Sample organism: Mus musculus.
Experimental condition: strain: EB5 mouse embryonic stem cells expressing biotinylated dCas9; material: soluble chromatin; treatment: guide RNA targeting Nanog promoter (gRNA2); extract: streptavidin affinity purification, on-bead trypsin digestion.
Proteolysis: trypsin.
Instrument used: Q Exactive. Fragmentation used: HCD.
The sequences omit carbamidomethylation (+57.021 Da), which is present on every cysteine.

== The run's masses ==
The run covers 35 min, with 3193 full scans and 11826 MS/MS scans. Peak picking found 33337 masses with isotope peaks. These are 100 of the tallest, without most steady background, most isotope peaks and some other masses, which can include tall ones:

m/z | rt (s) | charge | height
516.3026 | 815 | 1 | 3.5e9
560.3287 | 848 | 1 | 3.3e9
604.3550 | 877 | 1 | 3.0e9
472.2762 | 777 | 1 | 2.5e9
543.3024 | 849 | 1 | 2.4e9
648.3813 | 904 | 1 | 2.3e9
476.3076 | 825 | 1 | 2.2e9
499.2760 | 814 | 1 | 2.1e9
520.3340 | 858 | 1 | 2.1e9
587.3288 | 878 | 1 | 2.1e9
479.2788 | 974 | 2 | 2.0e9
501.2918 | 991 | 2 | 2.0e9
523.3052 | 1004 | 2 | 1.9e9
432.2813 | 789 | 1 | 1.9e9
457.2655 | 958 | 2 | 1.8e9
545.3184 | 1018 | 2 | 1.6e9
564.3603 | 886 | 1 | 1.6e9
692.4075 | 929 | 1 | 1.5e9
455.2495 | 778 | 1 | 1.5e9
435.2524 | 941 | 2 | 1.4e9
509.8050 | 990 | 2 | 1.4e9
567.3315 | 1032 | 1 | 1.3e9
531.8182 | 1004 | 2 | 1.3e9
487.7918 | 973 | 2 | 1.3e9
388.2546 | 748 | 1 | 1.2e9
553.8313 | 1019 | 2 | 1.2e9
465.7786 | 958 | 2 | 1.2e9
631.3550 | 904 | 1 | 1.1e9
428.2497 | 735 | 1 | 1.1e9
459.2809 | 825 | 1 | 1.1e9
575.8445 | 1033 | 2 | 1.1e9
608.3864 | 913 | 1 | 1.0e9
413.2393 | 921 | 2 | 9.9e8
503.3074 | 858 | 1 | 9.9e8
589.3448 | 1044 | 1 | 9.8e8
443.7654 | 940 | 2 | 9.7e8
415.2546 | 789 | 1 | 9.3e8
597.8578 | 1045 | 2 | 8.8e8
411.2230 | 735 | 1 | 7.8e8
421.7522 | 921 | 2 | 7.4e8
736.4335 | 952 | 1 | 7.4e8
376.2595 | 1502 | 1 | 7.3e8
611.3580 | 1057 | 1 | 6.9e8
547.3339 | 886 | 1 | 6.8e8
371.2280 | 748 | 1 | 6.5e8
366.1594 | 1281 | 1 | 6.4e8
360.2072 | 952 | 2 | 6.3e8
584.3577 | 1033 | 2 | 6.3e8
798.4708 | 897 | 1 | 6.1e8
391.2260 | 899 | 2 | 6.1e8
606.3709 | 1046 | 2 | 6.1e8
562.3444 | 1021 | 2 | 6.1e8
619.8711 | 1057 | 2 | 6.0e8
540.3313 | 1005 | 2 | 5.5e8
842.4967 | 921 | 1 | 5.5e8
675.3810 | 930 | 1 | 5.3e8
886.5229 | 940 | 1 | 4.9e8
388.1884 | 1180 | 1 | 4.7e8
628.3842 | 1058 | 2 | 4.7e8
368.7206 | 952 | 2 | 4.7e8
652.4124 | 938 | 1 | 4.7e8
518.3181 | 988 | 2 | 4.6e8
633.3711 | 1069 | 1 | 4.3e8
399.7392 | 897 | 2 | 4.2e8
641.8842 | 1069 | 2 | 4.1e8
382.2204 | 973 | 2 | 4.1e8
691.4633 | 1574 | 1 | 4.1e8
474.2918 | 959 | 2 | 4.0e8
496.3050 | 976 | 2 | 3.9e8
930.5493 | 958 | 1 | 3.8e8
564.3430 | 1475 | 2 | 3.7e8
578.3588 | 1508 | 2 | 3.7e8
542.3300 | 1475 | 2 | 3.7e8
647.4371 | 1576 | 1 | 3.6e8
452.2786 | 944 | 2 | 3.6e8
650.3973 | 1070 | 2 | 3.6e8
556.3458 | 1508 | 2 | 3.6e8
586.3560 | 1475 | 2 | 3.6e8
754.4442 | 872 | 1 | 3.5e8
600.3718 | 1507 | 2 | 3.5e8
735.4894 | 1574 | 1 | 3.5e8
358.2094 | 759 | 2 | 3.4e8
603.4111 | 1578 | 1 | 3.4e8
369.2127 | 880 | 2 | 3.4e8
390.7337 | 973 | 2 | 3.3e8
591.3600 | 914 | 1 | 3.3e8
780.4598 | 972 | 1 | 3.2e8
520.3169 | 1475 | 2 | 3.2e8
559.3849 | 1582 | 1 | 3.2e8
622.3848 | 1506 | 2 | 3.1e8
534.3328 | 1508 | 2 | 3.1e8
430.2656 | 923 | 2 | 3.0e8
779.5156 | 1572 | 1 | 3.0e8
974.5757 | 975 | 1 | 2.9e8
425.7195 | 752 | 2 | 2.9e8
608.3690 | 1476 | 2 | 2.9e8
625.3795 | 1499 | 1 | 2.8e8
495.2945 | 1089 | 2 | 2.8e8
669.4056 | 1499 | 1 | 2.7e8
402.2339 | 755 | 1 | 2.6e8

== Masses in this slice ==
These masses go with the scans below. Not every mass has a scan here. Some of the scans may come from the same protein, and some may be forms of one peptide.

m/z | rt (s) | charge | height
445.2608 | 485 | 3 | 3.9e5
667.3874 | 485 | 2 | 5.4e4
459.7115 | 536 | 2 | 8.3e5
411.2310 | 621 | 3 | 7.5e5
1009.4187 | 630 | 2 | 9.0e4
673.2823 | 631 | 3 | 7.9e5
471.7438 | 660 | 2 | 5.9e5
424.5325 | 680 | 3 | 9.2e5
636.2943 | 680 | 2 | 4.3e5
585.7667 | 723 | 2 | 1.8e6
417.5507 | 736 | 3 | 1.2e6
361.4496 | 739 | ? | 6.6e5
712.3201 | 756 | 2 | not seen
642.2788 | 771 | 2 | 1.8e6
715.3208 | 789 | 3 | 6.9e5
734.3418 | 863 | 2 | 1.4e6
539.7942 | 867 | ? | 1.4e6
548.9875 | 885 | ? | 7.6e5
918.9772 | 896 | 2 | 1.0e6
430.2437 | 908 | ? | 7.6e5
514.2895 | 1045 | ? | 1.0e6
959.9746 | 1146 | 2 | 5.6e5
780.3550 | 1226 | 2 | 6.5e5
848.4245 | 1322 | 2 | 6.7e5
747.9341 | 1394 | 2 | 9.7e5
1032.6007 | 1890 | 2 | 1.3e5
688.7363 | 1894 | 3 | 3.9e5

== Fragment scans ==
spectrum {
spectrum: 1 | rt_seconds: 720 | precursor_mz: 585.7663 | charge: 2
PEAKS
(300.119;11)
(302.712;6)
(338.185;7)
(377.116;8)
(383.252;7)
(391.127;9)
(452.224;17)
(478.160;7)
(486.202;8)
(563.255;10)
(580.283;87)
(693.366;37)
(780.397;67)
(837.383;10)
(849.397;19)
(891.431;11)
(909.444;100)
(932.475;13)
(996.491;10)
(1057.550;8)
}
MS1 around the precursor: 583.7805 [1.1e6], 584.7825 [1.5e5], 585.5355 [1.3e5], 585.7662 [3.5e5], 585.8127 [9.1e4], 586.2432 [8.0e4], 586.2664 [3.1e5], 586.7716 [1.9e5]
Leading candidate: TCESLGAGGYR - very high
Assignments: y2+ (338.185) | b3+ (391.127) | y4+ (452.224) | b4+ (478.160) | y6-NH3+ (563.255) | y6+ (580.283) | y7+ (693.366) | y8+ (780.397) | y9-H2O+ (891.431) | y9+ (909.444)

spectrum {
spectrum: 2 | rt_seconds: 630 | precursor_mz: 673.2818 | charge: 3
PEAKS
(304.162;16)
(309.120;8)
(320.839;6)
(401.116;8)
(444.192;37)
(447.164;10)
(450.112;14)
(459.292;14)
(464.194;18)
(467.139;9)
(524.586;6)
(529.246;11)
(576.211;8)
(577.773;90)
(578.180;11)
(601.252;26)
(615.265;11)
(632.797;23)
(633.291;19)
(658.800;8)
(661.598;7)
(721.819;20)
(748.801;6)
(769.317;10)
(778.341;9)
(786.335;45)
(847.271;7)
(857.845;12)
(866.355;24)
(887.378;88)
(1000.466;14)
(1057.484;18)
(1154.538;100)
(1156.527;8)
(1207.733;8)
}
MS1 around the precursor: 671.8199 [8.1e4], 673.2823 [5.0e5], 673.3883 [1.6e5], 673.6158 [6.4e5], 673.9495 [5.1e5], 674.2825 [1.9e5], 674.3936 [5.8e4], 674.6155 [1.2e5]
Leading candidate: TGQCECQPGITGQHCER - very high
Assignments: y2+ (304.162) | y7++ (444.192) | b4+ (447.164) | int. CEC (450.112) | y3+ (464.194) | y9++ (529.246) | b5+ (576.211) | y10++ (577.773) | y4+ (601.252) | y11-H2O++ (632.797) | y11-NH3++ (633.291) | y12++ (721.819) | y6+ (786.335) | b7-NH3+ (847.271) | b15++ (857.845) | y14++ (866.355) | y7+ (887.378) | y8+ (1000.466) | y9+ (1057.484) | y10+ (1154.538)

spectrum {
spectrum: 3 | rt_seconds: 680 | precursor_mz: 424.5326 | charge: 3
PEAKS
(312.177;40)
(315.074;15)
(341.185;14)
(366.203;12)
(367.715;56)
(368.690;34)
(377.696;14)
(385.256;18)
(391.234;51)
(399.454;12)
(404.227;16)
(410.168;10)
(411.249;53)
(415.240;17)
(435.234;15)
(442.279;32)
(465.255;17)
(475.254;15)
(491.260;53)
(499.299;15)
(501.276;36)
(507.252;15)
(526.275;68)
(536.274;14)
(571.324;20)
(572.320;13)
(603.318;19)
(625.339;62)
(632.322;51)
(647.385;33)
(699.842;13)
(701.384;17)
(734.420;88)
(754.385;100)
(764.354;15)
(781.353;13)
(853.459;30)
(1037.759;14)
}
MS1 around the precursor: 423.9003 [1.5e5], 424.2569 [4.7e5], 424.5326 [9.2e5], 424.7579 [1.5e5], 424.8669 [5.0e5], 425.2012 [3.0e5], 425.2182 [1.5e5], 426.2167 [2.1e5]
Leading candidate: NGSCVEVDVHR - very high
Assignments: y2+ (312.177) | y6-H2O++ (368.690) | y6++ (377.696) | y3+ (411.249) | y8++ (507.252) | y4+ (526.275) | y5+ (625.339) | y6+ (754.385) | y7+ (853.459)

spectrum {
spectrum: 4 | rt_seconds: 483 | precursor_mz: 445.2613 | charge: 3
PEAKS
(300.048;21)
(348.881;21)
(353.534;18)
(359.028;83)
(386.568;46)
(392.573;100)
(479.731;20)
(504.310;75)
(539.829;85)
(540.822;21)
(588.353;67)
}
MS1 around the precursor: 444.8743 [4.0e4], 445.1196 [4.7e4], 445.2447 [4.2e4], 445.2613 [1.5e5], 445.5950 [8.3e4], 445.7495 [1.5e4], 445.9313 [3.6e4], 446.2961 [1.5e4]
Leading candidate: SAPQPHLVPFLK - high
Assignments: y10+++ (392.573) | y4+ (504.310) | y9++ (539.829) | y10++ (588.353)

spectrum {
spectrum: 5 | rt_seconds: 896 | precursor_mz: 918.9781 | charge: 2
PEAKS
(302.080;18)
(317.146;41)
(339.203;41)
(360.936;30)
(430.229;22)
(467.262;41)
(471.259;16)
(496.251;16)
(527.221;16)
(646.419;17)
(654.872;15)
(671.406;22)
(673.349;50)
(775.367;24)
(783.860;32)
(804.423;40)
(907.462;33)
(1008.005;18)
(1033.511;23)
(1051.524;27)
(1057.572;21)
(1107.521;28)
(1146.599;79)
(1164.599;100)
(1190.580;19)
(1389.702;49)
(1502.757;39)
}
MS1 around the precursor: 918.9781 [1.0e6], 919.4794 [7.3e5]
Leading candidate: VQQAELHTGSLPQIQST - high
Assignments: y3-H2O+ (317.146) | int. LPQ (339.203) | y4-H2O+ (430.229) | int. PQIQ (467.262) | y6+ (673.349) | b8+ (907.462) | b10-H2O+ (1033.511) | b10+ (1051.524) | b11-H2O+ (1146.599) | b11+ (1164.599) | b13+ (1389.702)

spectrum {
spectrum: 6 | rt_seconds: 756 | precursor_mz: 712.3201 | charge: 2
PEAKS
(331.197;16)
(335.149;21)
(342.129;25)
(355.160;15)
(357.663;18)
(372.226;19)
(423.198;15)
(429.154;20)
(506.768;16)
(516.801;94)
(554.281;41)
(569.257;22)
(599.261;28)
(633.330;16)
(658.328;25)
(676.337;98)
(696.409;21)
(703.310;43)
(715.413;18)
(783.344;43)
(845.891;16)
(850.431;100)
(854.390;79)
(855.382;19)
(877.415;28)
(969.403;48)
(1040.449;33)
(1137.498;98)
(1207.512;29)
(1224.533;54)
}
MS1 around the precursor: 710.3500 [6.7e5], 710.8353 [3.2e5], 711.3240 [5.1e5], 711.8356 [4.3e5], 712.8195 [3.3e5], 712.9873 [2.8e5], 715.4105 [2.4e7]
Leading candidate: QASPADAGEYVCR - very high
Assignments: y2+ (335.149) | int. PADA (355.160) | y10++ (569.257) | precursor-H2O++ (703.310) | y6+ (783.344) | y7+ (854.390) | y8+ (969.403) | y9+ (1040.449) | y10+ (1137.498) | y11-NH3+ (1207.512) | y11+ (1224.533)

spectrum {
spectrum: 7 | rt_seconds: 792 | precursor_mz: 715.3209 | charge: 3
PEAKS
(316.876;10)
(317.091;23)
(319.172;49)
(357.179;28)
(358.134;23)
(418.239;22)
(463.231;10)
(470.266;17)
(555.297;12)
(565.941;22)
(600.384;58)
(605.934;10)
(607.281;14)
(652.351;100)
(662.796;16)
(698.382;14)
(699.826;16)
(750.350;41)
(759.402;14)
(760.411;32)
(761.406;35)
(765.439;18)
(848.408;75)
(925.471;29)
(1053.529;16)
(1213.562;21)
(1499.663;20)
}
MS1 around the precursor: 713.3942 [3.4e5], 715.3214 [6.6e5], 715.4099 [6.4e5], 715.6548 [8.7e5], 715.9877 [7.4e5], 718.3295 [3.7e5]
Leading candidate: SSCNPVTGQCQCLPHVSGR - very high
Assignments: b3-H2O+ (317.091) | y3+ (319.172) | y4+ (418.239) | y8++ (463.231) | y5+ (555.297) | y10++ (607.281) | y6+ (652.351) | y11-NH3++ (662.796) | y12++ (699.826) | y13++ (750.350) | y7+ (765.439) | y15++ (848.408) | y8+ (925.471) | y9+ (1053.529) | y10+ (1213.562) | y13+ (1499.663)

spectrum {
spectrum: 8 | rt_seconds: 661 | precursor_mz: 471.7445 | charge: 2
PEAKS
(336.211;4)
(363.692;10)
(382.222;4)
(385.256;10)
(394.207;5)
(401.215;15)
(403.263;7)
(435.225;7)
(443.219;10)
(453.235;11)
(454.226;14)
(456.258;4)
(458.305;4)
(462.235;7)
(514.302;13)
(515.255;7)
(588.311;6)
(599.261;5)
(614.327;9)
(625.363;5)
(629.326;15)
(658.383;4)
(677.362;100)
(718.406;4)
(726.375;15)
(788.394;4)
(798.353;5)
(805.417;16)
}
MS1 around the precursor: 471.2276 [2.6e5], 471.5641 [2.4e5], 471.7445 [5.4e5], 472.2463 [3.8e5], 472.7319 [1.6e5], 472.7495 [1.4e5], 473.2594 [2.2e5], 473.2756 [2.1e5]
Leading candidate: HQYLPER - very high
Assignments: y6-H2O++ (394.207) | y3+ (401.215) | y4+ (514.302) | y5+ (677.362) | y6-NH3+ (788.394) | y6+ (805.417)

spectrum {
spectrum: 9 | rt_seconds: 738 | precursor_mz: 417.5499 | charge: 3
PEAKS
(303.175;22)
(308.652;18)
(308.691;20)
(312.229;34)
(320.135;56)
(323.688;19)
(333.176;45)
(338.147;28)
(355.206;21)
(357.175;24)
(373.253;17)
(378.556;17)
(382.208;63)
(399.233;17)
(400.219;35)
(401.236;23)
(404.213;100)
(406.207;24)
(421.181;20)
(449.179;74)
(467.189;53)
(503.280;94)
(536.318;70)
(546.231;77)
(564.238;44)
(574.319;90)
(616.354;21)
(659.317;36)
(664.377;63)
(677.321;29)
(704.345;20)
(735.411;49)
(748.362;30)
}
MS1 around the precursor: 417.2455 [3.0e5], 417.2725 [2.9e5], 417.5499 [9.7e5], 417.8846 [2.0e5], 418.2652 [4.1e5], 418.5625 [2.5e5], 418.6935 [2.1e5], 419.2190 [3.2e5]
Leading candidate: EAHEPLAVADAK - very high
Assignments: b3-H2O+ (320.135) | y3+ (333.176) | b3+ (338.147) | int. AVAD (357.175) | y4+ (404.213) | b4-H2O+ (449.179) | b4+ (467.189) | y5+ (503.280) | b5-H2O+ (546.231) | b5+ (564.238) | y6+ (574.319) | b6-H2O+ (659.317) | b6+ (677.321) | b7+ (748.362)

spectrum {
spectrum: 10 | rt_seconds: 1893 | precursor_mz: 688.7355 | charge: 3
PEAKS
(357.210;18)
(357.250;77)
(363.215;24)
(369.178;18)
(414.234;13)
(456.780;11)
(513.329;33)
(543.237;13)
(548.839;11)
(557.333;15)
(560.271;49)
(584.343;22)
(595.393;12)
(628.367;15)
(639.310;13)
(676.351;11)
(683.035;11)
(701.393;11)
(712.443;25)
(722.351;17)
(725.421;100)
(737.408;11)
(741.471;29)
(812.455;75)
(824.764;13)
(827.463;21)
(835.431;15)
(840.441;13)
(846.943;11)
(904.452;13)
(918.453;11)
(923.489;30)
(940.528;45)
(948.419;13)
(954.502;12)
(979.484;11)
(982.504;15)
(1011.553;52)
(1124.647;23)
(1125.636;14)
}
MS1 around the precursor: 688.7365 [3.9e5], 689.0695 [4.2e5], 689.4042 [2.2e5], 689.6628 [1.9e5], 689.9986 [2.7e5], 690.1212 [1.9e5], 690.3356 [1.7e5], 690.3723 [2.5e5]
Leading candidate: KVNEIKDILAQSPAAEPLK - very high
Assignments: y3+ (357.250) | y7++ (363.215) | int. PAAE (369.178) | b7++ (414.234) | y5+ (557.333) | b5+ (584.343) | y6+ (628.367) | b6+ (712.443) | y7+ (725.421) | y8+ (812.455) | b7+ (827.463) | y9-NH3+ (923.489) | y10+ (1011.553)

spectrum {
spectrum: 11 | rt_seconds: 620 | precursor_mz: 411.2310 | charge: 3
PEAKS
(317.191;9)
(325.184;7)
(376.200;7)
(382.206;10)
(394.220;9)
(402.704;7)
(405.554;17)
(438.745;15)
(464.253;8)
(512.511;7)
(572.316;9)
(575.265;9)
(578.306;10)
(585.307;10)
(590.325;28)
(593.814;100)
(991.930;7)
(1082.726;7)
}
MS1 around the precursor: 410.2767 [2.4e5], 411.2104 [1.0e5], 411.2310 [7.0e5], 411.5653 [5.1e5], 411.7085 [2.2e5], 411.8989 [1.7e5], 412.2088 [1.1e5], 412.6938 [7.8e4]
Leading candidate: AQRRFQQAAR - moderate
Assignments: y3+ (317.191) | b6++ (394.220) | precursor-NH3+++ (405.554) | y7++ (438.745) | y9-NH3++ (572.316)

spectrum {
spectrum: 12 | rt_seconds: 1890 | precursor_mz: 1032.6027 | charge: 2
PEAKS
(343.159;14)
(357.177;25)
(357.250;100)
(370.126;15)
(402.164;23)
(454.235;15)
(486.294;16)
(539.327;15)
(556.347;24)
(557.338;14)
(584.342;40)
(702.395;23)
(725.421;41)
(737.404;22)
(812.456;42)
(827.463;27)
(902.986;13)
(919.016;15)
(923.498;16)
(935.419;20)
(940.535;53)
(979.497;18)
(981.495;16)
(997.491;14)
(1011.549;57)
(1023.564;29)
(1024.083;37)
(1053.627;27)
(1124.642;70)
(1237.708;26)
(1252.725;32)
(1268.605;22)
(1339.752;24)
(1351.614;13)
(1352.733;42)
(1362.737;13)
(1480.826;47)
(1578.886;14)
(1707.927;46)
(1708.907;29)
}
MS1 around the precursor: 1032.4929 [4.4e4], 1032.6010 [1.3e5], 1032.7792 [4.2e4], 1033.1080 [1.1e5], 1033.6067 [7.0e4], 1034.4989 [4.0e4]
Same neutral mass as scan 10, at another charge and at about the same time. The peaks in common include scan 10's b5+, b7+, y3+, y5+, y7+, y8+ and y10+.
Leading candidate: KVNEIKDILAQSPAAEPLK - high
Assignments: int. VNE (343.159) | int. NEI (357.177) | y3+ (357.250) | b4-NH3+ (454.235) | y4+ (486.294) | y5-H2O+ (539.327) | a5+ (556.347) | y5+ (557.338) | b5+ (584.342) | y7+ (725.421) | y8+ (812.456) | b7+ (827.463) | b17++ (902.986) | y17++ (919.016) | y9-NH3+ (923.498) | b8+ (940.535) | y10+ (1011.549) | precursor-H2O++ (1023.564) | precursor-NH3++ (1024.083) | b9+ (1053.627) | y11+ (1124.642) | y12+ (1237.708) | b11+ (1252.725) | b12+ (1339.752) | y13+ (1352.733) | y14+ (1480.826) | b15+ (1578.886) | b16+ (1707.927)

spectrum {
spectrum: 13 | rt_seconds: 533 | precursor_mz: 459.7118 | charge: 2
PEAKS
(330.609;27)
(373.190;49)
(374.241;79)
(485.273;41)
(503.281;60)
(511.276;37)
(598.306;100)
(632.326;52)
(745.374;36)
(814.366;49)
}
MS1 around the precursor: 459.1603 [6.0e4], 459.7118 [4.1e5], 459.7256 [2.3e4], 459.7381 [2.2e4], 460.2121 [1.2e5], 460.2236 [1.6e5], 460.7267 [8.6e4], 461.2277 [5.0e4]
Leading candidate: DNGEELNK - high
Assignments: y3+ (374.241) | y4-H2O+ (485.273) | y4+ (503.281) | y5+ (632.326)

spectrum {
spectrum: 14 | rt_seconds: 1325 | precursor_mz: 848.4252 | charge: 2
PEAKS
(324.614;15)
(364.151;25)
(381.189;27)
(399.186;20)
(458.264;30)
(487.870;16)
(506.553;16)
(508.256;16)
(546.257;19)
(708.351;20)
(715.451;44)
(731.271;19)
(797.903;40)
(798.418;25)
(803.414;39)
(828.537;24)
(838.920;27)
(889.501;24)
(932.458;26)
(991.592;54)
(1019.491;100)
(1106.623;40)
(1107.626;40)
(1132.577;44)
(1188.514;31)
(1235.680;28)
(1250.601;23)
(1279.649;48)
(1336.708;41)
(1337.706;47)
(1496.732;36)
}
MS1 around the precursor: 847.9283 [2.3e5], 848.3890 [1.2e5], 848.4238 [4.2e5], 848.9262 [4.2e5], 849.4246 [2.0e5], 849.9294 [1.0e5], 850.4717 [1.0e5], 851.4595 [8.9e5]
Leading candidate: SLSEFLSEEVEAEVK - high
Assignments: int. SEF (364.151) | b4-H2O+ (399.186) | b5-H2O+ (546.257) | y7+ (803.414) | y8+ (932.458) | y9+ (1019.491) | y10+ (1132.577) | y11+ (1279.649)

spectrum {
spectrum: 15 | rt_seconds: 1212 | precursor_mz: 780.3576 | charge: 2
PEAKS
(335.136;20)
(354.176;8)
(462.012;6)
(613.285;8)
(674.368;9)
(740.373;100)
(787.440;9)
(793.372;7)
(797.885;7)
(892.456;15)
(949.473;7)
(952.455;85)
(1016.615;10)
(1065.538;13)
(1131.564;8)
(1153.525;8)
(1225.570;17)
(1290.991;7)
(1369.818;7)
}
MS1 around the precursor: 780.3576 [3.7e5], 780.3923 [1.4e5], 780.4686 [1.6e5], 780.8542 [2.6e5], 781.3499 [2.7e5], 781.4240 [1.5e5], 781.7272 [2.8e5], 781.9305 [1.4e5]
Leading candidate: NGYCLPDPFFSSR - high
Assignments: b3+ (335.136) | y10++ (613.285) | y6+ (740.373) | y8+ (952.455) | y9+ (1065.538) | y10+ (1225.570)

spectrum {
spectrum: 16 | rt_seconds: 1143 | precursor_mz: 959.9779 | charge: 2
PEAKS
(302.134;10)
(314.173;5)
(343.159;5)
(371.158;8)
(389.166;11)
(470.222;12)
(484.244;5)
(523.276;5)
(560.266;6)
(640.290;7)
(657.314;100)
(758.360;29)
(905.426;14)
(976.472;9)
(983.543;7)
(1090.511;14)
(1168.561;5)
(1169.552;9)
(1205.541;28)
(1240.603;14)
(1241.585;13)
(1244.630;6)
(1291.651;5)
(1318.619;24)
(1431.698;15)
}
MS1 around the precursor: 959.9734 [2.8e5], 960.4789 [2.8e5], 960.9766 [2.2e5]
Leading candidate: SVSDVLLDNAFTPPCQR - very high
Assignments: int. VSD (302.134) | int. LDN (343.159) | b4-H2O+ (371.158) | b4+ (389.166) | b5-H2O+ (470.222) | y4+ (560.266) | y5-NH3+ (640.290) | y5+ (657.314) | y6+ (758.360) | y7+ (905.426) | y8+ (976.472) | y9+ (1090.511) | y10+ (1205.541) | b12-H2O+ (1244.630) | y11+ (1318.619) | y12+ (1431.698)

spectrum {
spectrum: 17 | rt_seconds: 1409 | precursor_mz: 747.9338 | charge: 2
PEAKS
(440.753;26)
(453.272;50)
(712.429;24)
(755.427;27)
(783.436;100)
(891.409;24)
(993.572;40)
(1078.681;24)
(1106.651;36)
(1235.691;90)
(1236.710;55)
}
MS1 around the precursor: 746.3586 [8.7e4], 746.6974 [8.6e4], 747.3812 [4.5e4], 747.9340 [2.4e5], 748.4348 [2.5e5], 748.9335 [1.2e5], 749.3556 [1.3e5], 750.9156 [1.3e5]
Leading candidate: TLRDPSLPLLELQ - high
Assignments: b8++ (440.753) | int. PLLE (453.272) | y6+ (712.429) | b7+ (783.436) | b9+ (993.572) | b10+ (1106.651) | b11+ (1235.691)

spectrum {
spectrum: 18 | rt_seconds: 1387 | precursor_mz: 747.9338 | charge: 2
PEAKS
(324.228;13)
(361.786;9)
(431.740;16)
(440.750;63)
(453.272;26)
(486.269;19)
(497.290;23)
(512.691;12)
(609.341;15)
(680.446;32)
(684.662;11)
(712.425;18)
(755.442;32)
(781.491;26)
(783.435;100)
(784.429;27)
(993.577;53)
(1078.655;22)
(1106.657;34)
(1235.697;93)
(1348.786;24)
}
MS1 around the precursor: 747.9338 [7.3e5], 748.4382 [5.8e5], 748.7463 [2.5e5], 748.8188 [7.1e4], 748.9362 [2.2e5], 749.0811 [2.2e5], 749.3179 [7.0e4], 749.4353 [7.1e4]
Same precursor as scan 17 and at about the same time. Recurring here: that scan's b7+, b8++, b9+, b10+, b11+ and y6+.
Leading candidate: TLRDPSLPLLELQ - very high
Assignments: int. LPL (324.228) | b8-H2O++ (431.740) | b8++ (440.750) | int. PLLE (453.272) | b4+ (486.269) | b9++ (497.290) | b11-H2O++ (609.341) | y6+ (712.425) | a7+ (755.442) | b7+ (783.435) | b9+ (993.577) | b10+ (1106.657) | b11+ (1235.697) | b12+ (1348.786)

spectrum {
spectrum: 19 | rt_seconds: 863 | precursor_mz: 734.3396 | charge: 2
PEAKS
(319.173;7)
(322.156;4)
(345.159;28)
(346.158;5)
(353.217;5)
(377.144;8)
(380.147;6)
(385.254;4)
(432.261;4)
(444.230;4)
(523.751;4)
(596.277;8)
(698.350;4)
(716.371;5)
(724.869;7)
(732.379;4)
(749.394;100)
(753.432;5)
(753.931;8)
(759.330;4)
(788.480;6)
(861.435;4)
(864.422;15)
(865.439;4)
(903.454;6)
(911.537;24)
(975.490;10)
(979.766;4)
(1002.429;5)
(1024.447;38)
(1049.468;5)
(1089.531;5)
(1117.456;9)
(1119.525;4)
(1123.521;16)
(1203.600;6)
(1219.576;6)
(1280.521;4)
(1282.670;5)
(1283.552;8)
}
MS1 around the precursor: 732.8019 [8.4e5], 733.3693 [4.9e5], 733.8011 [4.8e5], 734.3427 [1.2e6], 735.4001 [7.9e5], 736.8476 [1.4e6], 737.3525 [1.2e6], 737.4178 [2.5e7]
Leading candidate: LACVCDPGYIGSR - very high
Assignments: y3+ (319.173) | b3+ (345.159) | y4+ (432.261) | b4+ (444.230) | y7+ (749.394) | y8+ (864.422) | y9+ (1024.447) | y10+ (1123.521) | y11+ (1283.552)

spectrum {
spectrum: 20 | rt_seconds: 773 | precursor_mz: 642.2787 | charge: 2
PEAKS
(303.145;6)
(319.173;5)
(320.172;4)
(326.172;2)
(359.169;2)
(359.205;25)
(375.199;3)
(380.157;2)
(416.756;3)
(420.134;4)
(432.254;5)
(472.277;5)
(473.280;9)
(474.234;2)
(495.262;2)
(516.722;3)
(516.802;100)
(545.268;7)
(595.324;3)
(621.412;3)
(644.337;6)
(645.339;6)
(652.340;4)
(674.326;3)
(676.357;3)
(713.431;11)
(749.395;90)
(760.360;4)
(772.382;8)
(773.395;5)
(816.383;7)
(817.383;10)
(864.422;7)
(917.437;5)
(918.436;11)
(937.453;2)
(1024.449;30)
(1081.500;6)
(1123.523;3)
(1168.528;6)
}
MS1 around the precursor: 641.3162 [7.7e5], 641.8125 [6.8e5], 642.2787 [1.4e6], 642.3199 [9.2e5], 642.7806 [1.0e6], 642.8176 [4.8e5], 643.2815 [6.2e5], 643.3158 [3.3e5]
Relative to scan 19, the neutral mass is about 184.12 Da lighter. Recurring here: scan 19's y3+, y4+, y7+, y8+, y9+ and y10+.
Leading candidate: CVCDPGYIGSR - very high
Assignments: y3+ (319.173) | y7++ (375.199) | b3+ (420.134) | y4+ (432.254) | y5+ (595.324) | y6+ (652.340) | y7+ (749.395) | y8+ (864.422) | y9+ (1024.449) | y10+ (1123.523)

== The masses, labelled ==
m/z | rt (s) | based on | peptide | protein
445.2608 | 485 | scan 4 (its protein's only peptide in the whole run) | SAPQPHLVPFLK | Taf4b (rests on one peptide)
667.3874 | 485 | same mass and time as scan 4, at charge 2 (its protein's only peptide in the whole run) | SAPQPHLVPFLK | Taf4b (rests on one peptide)
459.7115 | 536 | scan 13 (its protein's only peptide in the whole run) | DNGEELNK | Rp1 (rests on one peptide)
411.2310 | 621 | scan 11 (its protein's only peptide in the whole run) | AQRRFQQAAR (uncertain) | Cfap221, if the peptide is right (rests on one peptide)
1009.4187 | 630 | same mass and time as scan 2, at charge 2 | TGQCECQPGITGQHCER | Lamc1
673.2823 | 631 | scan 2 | TGQCECQPGITGQHCER | Lamc1
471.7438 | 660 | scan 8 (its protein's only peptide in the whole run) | HQYLPER | Ank3 (rests on one peptide)
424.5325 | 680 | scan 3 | NGSCVEVDVHR | Acaca
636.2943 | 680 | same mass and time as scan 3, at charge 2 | NGSCVEVDVHR | Acaca
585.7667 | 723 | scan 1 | TCESLGAGGYR | Hspg2
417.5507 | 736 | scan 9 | EAHEPLAVADAK | Nop58
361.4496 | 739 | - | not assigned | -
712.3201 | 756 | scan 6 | QASPADAGEYVCR | Hspg2
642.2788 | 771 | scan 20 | CVCDPGYIGSR | Lamb1
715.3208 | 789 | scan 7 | SSCNPVTGQCQCLPHVSGR | Lamc1
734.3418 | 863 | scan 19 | LACVCDPGYIGSR | Lamb1
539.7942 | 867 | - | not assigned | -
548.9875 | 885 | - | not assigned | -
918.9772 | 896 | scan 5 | VQQAELHTGSLPQIQST | Acaca
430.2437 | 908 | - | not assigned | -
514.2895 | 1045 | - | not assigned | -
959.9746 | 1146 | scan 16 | SVSDVLLDNAFTPPCQR | Acaca
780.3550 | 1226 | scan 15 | NGYCLPDPFFSSR | Acaca
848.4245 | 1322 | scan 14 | SLSEFLSEEVEAEVK | Nop58
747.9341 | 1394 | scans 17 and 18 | TLRDPSLPLLELQ | Acaca
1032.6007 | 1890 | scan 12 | KVNEIKDILAQSPAAEPLK | Lamb1
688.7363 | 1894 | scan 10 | KVNEIKDILAQSPAAEPLK | Lamb1

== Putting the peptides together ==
- Scans 1 and 6: 2 peptides of Basement membrane-specific heparan sulfate proteoglycan core protein (Hspg2, E9PZ16). These scans cover residues 1627-1637 and 2300-2312 of its 4383 residues.
- Scans 2 and 7: 2 peptides of Laminin subunit gamma-1 (Lamc1, P02468). These scans cover residues 894-912 and 949-965 of its 1607 residues.
- Scans 3, 5, 15, 16, 17 and 18: 5 peptides of Acetyl-CoA carboxylase 1 (Acaca, Q5SWU9). These scans cover residues 697-707, 825-841, 864-876, 887-899 and 1215-1231 of its 2345 residues.
- Scans 9 and 14: 2 peptides of Nucleolar protein 58 (Nop58, Q6DFW4). These scans cover residues 82-93 and 221-235 of its 536 residues.
- Scans 10, 12, 19 and 20: 3 peptides of Laminin subunit beta-1 (Lamb1, P02469). These scans cover residues 942-954 and 1226-1244 of its 1786 residues.